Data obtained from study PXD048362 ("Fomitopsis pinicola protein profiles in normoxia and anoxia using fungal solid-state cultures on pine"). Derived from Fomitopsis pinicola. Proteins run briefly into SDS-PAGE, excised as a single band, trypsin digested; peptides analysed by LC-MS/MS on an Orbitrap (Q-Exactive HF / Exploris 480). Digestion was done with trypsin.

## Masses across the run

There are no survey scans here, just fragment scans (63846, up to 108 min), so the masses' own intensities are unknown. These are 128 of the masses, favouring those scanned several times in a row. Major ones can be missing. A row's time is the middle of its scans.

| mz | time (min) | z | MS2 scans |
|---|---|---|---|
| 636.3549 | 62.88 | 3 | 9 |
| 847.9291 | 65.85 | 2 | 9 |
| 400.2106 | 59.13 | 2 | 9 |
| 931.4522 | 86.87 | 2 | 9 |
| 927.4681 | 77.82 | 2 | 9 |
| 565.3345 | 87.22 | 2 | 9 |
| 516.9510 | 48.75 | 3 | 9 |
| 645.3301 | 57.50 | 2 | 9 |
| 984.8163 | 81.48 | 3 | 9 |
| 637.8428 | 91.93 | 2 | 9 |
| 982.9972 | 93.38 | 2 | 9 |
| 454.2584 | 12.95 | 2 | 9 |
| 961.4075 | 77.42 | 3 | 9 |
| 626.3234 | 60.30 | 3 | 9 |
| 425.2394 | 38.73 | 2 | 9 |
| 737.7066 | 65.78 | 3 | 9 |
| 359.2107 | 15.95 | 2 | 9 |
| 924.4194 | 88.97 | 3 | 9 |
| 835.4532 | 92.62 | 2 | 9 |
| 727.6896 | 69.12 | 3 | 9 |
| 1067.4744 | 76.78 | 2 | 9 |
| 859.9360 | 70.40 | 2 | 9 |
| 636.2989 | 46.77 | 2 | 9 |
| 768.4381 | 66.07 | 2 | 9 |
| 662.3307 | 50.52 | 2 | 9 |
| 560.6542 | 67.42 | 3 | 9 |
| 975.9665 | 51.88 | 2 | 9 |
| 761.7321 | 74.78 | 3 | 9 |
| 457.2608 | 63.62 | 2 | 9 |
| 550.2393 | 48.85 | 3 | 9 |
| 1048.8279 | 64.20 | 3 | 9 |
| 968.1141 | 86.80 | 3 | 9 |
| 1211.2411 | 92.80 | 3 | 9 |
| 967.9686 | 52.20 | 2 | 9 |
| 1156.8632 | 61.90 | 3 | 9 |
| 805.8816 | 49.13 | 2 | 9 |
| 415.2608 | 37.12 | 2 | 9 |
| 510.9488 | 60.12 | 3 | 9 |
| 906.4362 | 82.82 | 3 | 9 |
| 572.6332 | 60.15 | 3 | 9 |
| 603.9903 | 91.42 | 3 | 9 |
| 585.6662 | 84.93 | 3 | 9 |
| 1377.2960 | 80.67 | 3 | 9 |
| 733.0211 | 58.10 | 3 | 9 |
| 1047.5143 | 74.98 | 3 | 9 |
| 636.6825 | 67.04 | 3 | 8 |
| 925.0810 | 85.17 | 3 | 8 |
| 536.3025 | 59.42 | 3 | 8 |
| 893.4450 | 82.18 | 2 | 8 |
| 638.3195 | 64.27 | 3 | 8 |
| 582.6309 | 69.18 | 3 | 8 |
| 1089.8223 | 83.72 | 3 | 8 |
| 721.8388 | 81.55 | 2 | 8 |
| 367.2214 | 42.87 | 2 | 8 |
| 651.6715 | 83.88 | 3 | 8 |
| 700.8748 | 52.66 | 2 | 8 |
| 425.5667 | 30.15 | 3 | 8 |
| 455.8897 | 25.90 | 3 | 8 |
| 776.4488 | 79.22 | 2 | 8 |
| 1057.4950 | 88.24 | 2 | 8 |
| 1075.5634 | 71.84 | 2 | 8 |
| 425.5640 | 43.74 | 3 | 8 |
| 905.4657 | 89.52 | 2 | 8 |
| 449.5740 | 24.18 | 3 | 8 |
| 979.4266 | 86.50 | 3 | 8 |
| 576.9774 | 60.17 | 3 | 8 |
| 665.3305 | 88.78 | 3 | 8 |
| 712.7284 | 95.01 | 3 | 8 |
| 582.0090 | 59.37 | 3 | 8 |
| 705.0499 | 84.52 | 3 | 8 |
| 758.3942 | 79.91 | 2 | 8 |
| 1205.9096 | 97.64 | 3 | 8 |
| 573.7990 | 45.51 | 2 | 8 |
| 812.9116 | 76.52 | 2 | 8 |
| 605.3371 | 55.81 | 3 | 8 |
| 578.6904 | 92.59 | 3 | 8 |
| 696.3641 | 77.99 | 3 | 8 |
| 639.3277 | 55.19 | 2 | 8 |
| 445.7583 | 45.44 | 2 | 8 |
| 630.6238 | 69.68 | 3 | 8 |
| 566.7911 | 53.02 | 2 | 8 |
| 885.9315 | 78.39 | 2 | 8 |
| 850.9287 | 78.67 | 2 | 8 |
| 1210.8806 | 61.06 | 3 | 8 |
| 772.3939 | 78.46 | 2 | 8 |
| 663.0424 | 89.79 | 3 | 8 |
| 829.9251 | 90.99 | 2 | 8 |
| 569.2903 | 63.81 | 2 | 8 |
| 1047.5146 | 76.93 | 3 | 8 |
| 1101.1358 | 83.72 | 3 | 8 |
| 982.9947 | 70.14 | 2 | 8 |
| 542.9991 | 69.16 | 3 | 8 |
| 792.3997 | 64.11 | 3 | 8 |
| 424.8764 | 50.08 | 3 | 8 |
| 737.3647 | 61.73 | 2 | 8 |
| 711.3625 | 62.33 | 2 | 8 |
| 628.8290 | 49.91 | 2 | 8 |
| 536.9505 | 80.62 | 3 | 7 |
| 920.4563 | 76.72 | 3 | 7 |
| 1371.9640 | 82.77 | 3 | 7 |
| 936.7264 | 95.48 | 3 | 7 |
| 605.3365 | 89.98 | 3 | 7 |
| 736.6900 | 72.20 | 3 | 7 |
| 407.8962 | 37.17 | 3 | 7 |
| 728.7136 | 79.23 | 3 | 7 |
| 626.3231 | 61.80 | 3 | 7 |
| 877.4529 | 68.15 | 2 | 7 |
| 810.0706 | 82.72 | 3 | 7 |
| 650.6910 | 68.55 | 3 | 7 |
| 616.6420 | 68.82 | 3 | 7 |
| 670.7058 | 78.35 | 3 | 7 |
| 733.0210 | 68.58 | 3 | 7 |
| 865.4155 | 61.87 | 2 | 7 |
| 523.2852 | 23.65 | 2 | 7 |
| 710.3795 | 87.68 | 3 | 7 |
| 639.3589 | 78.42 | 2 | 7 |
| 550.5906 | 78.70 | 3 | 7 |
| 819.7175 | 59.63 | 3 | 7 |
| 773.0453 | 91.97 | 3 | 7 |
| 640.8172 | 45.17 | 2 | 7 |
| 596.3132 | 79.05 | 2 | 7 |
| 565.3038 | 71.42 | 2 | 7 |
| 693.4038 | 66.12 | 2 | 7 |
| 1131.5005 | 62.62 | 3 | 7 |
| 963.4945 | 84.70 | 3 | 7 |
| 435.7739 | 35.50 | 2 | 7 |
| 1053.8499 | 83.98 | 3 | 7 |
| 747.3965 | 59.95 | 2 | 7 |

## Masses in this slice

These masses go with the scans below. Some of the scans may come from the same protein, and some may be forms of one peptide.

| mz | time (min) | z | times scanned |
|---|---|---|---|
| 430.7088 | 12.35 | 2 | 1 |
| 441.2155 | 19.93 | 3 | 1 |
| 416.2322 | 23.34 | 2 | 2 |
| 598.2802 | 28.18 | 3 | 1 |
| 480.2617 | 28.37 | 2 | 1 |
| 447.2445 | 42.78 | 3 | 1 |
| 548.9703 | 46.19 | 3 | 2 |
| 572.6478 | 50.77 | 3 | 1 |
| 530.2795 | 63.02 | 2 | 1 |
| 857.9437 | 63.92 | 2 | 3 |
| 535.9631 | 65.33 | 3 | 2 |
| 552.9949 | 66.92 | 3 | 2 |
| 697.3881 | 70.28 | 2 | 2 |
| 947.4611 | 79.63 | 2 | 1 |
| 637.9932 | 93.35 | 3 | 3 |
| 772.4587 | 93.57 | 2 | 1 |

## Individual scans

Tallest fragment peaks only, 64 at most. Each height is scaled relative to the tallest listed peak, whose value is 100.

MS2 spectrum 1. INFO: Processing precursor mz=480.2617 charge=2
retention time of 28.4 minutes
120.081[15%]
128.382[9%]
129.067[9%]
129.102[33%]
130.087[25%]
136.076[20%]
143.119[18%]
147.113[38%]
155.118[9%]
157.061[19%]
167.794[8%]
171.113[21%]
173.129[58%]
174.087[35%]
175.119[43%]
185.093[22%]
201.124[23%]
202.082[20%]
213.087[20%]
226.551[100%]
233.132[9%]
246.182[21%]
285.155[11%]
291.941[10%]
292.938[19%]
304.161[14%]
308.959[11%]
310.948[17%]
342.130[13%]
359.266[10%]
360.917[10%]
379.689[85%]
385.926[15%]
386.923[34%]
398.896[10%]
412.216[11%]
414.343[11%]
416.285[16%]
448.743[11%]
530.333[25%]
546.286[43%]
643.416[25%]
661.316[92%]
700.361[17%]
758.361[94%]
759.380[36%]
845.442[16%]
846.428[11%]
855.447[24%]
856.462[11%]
Suggested sequence: NSDLNGIVK - 99%
Peak labels: [(129.102, "y1-H2O"), (130.087, "y1-NH3"), (147.113, "y1"), (174.087, "a2"), (202.082, "b2"), (246.182, "y2"), (359.266, "y3"), (416.285, "y4"), (530.333, "y5"), (643.416, "y6")]

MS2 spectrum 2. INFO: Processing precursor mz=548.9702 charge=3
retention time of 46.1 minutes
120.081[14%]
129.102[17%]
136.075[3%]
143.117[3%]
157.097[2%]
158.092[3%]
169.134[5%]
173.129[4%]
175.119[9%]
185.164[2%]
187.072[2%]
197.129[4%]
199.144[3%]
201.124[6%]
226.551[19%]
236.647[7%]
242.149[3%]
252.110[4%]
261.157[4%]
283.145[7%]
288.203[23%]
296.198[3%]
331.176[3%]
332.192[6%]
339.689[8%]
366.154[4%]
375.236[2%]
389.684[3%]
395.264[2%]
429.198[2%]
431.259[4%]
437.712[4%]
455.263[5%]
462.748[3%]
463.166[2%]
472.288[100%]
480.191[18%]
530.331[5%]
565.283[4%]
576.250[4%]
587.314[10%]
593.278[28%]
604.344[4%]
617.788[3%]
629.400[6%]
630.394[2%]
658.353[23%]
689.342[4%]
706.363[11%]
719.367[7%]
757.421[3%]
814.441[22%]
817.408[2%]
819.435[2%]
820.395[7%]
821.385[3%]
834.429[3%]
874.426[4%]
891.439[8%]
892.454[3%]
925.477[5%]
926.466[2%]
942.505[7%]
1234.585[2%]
Suggested sequence: VKDQDSFPVVVVANK - 90%
Peak labels: [(120.081, "imm. F"), (129.102, "y1-H2O"), (261.157, "y2"), (332.192, "y3"), (431.259, "y4"), (530.331, "y5"), (629.400, "y6"), (820.395, "b7")]
Looks chimeric with: NNHNILQGVADPSLR [z=3] - y1 175.119, y2 288.203, b3 366.154, y3 375.236, y4 472.288, y5 587.314, b5 593.278, y6 658.353, b6 706.363, y7 757.421, y8 814.441, b7 834.429, y9 942.505

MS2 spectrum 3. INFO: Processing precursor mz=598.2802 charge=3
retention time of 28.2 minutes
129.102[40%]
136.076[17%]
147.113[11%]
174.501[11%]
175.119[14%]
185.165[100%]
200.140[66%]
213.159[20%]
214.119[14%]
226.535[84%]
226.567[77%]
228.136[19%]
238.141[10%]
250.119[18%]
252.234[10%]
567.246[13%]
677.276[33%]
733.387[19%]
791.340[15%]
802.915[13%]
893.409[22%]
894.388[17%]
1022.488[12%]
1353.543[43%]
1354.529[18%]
Suggested sequence: LVNLSDEEC[+57.0215]AEEEKK - 90%
Peak labels: [(129.102, "y1-H2O"), (147.113, "y1"), (185.165, "a2"), (213.159, "b2"), (567.246, "y9-H2O(2+)"), (677.276, "y11(2+)"), (733.387, "y6"), (893.409, "y7"), (1353.543, "y11")]

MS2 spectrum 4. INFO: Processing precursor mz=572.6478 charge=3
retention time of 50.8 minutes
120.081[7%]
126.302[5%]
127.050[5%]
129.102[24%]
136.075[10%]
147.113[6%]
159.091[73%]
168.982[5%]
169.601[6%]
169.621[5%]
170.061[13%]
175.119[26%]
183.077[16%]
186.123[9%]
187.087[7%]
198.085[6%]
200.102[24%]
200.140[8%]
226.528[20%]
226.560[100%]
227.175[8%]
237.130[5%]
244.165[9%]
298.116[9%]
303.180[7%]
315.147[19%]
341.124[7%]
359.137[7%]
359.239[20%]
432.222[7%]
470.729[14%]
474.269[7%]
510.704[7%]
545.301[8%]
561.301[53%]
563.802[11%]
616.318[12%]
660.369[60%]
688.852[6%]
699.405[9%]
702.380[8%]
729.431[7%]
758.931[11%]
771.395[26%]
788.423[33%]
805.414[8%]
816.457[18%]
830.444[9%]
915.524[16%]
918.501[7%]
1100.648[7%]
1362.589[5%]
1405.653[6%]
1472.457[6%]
Suggested sequence: AQLDSTGKVSALLEQR - 99%
Peak labels: [(175.119, "y1"), (183.077, "b2-NH3"), (200.102, "b2"), (303.180, "y2"), (432.222, "y3"), (545.301, "y4"), (702.380, "y13(2+)"), (729.431, "y6"), (758.931, "y14(2+)"), (816.457, "y7"), (915.524, "y8"), (1100.648, "y10")]

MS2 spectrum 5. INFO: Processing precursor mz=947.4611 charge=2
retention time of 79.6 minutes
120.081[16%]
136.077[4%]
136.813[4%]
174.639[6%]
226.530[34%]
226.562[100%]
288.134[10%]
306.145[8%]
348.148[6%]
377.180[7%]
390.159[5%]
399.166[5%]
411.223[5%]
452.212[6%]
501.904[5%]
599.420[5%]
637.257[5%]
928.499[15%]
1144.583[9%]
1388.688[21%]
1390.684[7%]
Suggested sequence: ASFAEPFSEPVVDIEEK - 90%
Peak labels: [(120.081, "imm. F"), (288.134, "b3-H2O"), (306.145, "b3"), (377.180, "b4"), (411.223, "int. PVVD"), (928.499, "y8"), (1144.583, "y10"), (1388.688, "y12")]

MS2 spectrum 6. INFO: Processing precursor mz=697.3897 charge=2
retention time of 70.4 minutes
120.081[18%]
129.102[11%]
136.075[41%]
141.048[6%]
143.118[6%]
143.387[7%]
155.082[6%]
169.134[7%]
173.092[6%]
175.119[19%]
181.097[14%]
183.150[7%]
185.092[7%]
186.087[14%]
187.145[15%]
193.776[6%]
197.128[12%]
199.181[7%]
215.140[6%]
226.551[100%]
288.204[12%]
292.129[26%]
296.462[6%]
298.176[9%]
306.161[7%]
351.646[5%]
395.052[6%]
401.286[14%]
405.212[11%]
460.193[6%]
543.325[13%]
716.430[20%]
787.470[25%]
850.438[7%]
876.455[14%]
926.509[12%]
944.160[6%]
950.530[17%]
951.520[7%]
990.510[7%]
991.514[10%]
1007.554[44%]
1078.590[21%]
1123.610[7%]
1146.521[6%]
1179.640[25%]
Suggested sequence: ITTAGYASLDLIR - 99%
Peak labels: [(136.075, "imm. Y"), (155.082, "int. TA-H2O"), (173.092, "int. TA"), (175.119, "y1"), (187.145, "a2"), (197.128, "b2-H2O"), (215.140, "b2"), (288.204, "y2"), (292.129, "int. AGY"), (298.176, "b3-H2O"), (401.286, "y3"), (716.430, "y6"), (787.470, "y7"), (950.530, "y8"), (1007.554, "y9"), (1078.590, "y10"), (1179.640, "y11")]

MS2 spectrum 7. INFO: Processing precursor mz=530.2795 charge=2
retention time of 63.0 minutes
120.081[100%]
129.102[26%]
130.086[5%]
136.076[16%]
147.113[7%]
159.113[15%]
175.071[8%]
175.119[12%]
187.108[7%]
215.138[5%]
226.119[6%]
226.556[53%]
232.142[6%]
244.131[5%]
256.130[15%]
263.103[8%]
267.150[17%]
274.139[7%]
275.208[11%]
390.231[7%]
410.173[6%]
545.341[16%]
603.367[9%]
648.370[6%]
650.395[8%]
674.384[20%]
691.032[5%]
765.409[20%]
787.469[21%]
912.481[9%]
Suggested sequence: FFDFLDKK - 99%
Peak labels: [(120.081, "imm. F"), (129.102, "y1-H2O"), (130.086, "y1-NH3"), (147.113, "y1"), (244.131, "int. DK"), (263.103, "int. FD"), (267.150, "a2"), (275.208, "y2"), (390.231, "y3"), (410.173, "b3"), (650.395, "y5"), (765.409, "y6"), (912.481, "y7")]
Looks chimeric with: SSVLETIVGR [z=2] - b2 175.071, y1 175.119, y2 232.142, b3 274.139, y5 545.341, y6 674.384, y7 787.469

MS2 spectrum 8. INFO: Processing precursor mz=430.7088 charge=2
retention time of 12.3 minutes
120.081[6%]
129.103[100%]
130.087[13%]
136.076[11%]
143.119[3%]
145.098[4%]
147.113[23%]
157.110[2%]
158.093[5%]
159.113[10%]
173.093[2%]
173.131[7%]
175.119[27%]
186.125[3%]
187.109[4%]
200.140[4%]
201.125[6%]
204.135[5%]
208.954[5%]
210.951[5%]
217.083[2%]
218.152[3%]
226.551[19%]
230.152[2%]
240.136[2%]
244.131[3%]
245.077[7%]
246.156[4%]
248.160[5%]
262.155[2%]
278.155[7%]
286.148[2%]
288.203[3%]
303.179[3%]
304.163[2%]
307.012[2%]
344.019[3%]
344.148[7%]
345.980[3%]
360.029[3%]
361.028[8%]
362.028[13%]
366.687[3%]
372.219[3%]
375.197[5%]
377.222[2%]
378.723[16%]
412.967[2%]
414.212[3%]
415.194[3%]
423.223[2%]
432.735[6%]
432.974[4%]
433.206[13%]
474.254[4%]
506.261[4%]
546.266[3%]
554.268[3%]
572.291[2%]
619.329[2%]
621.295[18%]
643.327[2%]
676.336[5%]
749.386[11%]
Suggested sequence: no reliable match

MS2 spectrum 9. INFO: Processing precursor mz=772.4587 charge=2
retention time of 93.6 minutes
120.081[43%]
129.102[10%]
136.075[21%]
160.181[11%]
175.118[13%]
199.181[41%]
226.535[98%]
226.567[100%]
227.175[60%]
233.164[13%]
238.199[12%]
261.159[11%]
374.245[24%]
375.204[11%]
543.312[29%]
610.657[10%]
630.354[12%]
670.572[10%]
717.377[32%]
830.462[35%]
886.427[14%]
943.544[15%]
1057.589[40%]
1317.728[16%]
Suggested sequence: IIFINLISSPEGLK - 99%
Peak labels: [(120.081, "imm. F"), (129.102, "y1-H2O"), (199.181, "a2"), (227.175, "b2"), (233.164, "int. IF-CO"), (261.159, "int. IF"), (374.245, "b3"), (375.204, "int. FIN"), (543.312, "y5"), (717.377, "y7"), (830.462, "y8"), (943.544, "y9"), (1057.589, "y10"), (1317.728, "y12")]

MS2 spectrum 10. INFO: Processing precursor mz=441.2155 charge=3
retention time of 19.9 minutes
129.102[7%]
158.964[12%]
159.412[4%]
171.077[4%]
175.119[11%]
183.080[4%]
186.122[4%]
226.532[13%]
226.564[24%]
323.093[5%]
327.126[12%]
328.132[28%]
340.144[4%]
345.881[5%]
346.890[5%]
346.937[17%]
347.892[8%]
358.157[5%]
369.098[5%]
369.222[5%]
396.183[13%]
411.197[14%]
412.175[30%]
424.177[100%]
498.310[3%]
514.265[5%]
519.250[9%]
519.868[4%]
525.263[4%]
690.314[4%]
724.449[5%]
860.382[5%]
Suggested sequence: no confident match

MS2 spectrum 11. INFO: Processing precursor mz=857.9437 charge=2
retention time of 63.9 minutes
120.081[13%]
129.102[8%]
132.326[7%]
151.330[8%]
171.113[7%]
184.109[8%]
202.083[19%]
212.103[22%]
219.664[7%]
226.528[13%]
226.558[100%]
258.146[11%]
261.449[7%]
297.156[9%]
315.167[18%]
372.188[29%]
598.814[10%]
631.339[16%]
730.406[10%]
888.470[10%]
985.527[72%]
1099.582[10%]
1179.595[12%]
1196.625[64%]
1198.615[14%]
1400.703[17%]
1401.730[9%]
Suggested sequence: NSLGFPNPGTVENLQK - 99%
Peak labels: [(120.081, "imm. F"), (129.102, "y1-H2O"), (171.113, "int. LG"), (184.109, "int. PN-CO"), (202.083, "b2"), (212.103, "int. PN"), (258.146, "y2-NH3"), (297.156, "b3-H2O"), (315.167, "b3"), (372.188, "b4"), (598.814, "y11(2+)"), (631.339, "y5"), (730.406, "y6"), (888.470, "y8"), (985.527, "y9"), (1099.582, "y10"), (1179.595, "y11-NH3"), (1196.625, "y11"), (1400.703, "y13")]

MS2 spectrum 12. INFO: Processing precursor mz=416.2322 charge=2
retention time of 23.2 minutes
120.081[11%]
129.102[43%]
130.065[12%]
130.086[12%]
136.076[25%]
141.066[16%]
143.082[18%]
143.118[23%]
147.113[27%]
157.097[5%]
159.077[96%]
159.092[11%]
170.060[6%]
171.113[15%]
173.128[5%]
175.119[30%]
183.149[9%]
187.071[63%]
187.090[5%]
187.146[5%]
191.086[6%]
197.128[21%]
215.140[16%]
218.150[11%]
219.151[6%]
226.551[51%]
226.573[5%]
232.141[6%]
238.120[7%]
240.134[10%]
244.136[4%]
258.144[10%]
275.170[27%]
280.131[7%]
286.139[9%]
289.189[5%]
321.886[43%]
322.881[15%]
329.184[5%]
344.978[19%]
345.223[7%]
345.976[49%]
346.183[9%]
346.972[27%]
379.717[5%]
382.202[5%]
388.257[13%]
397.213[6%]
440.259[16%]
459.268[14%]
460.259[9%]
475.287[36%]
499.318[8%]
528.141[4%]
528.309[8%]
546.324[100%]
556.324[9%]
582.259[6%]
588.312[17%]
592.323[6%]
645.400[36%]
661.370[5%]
Suggested sequence: DAVASLGAK - 99%
Peak labels: [(129.102, "y1-H2O"), (130.086, "y1-NH3"), (143.118, "int. AV-CO"), (147.113, "y1"), (159.077, "a2"), (171.113, "int. AV"), (187.071, "b2"), (218.150, "y2"), (258.144, "a3"), (275.170, "y3"), (286.139, "b3"), (329.184, "int. AVAS"), (388.257, "y4"), (475.287, "y5"), (528.309, "y6-H2O"), (546.324, "y6"), (645.400, "y7")]

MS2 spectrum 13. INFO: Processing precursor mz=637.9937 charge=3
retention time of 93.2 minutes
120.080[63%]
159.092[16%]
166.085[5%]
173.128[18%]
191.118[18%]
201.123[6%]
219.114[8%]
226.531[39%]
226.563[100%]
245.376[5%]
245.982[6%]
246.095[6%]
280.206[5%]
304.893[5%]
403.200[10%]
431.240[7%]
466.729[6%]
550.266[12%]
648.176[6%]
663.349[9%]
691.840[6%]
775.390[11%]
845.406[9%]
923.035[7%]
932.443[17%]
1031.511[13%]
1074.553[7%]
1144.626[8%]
Suggested sequence: FAPSFAFLVSGEIDHFK - 90%
Peak labels: [(120.080, "imm. F"), (191.118, "a2"), (219.114, "b2"), (403.200, "b4"), (431.240, "y3"), (466.729, "y8(2+)"), (550.266, "b5"), (663.349, "int. PSFAFL"), (845.406, "y7"), (932.443, "y8"), (1031.511, "y9")]

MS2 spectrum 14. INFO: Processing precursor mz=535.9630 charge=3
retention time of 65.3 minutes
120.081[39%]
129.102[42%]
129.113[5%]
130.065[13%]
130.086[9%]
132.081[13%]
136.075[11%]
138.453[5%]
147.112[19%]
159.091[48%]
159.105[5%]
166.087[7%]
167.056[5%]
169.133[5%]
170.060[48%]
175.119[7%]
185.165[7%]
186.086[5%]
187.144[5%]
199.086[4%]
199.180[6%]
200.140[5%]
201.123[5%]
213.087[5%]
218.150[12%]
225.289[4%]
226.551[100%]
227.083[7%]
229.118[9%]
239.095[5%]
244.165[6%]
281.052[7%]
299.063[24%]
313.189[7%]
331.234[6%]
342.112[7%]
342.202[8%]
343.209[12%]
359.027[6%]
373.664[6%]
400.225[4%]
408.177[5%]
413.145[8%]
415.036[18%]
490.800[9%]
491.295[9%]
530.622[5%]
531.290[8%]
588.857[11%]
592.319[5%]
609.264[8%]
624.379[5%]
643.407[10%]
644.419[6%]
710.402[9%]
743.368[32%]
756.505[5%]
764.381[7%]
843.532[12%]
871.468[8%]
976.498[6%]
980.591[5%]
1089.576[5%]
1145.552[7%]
Suggested sequence: WGDAPVHSIGAALLAK - 99%
Peak labels: [(129.102, "y1-H2O"), (130.086, "y1-NH3"), (147.112, "y1"), (159.091, "imm. W"), (200.140, "y2-H2O"), (201.123, "y2-NH3"), (218.150, "y2"), (313.189, "int. IGAA"), (331.234, "y3"), (490.800, "y10(2+)"), (588.857, "y12(2+)"), (624.379, "y13(2+)"), (710.402, "y15(2+)"), (756.505, "y8"), (843.532, "y9"), (980.591, "y10")]

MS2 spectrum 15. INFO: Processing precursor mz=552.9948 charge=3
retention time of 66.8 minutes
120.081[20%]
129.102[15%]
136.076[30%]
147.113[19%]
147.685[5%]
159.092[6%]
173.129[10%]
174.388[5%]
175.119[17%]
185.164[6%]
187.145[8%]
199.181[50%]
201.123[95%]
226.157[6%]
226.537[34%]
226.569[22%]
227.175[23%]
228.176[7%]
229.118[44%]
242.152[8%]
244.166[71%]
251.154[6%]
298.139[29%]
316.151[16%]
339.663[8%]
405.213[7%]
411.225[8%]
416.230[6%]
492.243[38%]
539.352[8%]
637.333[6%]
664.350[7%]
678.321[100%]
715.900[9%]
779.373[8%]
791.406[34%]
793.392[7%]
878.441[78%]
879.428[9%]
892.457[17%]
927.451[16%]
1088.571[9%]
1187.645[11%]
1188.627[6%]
Suggested sequence: LLVEEGLNHLPVVPK - 80%
Peak labels: [(129.102, "y1-H2O"), (147.113, "y1"), (199.181, "a2"), (226.157, "y2-H2O"), (227.175, "b2"), (244.166, "y2"), (539.352, "y5"), (715.900, "y13(2+)")]
Looks chimeric with: DLSLWSTER [z=2] - y1 175.119, b2 229.118, b3 316.151, y4 492.243, y5 678.321, y6 791.406, y7 878.441

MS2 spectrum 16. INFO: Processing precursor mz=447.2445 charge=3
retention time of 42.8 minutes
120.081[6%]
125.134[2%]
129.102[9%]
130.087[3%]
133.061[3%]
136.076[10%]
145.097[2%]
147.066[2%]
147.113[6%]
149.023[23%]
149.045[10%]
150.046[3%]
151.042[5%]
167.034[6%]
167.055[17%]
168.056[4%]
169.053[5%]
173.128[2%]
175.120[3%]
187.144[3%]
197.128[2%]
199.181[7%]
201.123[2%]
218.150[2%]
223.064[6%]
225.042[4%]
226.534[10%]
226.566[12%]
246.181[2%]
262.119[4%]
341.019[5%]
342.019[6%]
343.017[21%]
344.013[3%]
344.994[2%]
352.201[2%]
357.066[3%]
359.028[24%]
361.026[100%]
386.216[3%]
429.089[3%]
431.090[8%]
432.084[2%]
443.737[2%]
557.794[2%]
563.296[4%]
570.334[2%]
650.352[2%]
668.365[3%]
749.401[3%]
Suggested sequence: unknown

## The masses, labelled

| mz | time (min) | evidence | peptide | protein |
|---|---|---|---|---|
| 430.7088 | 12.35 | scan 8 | unassigned | - |
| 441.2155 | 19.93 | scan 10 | unassigned | - |
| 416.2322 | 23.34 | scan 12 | DAVASLGAK | Translocase of outer membrane 40 kDa subunit (S8G7D9) |
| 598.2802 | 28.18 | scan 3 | LVNLSDEEC[+57.0215]AEEEKK | Obg-like ATPase 1 (S8F4X4) |
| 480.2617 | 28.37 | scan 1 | NSDLNGIVK | Glycosyltransferase family 15 protein (S8G7L6) |
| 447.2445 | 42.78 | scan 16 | unassigned | - |
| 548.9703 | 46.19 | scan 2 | VKDQDSFPVVVVANK | Ras protein (A0A165TJ51) |
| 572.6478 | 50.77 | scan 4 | AQLDSTGKVSALLEQR | Translocase of outer membrane 40 kDa subunit (S8G7D9) |
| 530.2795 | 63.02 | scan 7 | FFDFLDKK | Glycosyltransferase family 15 protein (S8G7L6) |
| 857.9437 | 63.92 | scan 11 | NSLGFPNPGTVENLQK | Translocase of outer membrane 40 kDa subunit (S8G7D9) |
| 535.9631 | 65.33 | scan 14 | WGDAPVHSIGAALLAK | Glycosyltransferase family 15 protein (S8G7L6) |
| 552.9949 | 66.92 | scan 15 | LLVEEGLNHLPVVPK (uncertain) | uracil phosphoribosyltransferase (S8EZH0), if the peptide is right |
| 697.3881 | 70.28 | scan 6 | ITTAGYASLDLIR | Obg-like ATPase 1 (S8F4X4) |
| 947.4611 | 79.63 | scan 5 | ASFAEPFSEPVVDIEEK | Survival protein SurE-like phosphatase/nucleotidase domain-containing protein (S8EJ93) |
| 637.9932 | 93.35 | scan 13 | FAPSFAFLVSGEIDHFK | Translocase of outer membrane 40 kDa subunit (S8G7D9) |
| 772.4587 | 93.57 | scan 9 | IIFINLISSPEGLK | uracil phosphoribosyltransferase (S8EZH0) |

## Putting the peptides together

- Scans 1, 7 and 14: 3 peptides of Glycosyltransferase family 15 protein (FOMPIDRAFT_133816, S8G7L6, Fomitopsis schrenkii). These scans cover residues 77-85, 291-298 and 306-321 of its 375 residues.
- Scans 3 and 6: 2 peptides of Obg-like ATPase 1 (FOMPIDRAFT_1167253, S8F4X4, Fomitopsis schrenkii). These scans cover residues 275-289 and 299-311 of its 393 residues.
- Scans 4, 11, 12 and 13: 4 peptides of Translocase of outer membrane 40 kDa subunit (FOMPIDRAFT_1021156, S8G7D9, Fomitopsis schrenkii). These scans cover residues 41-56, 268-276 and 286-318 of its 354 residues.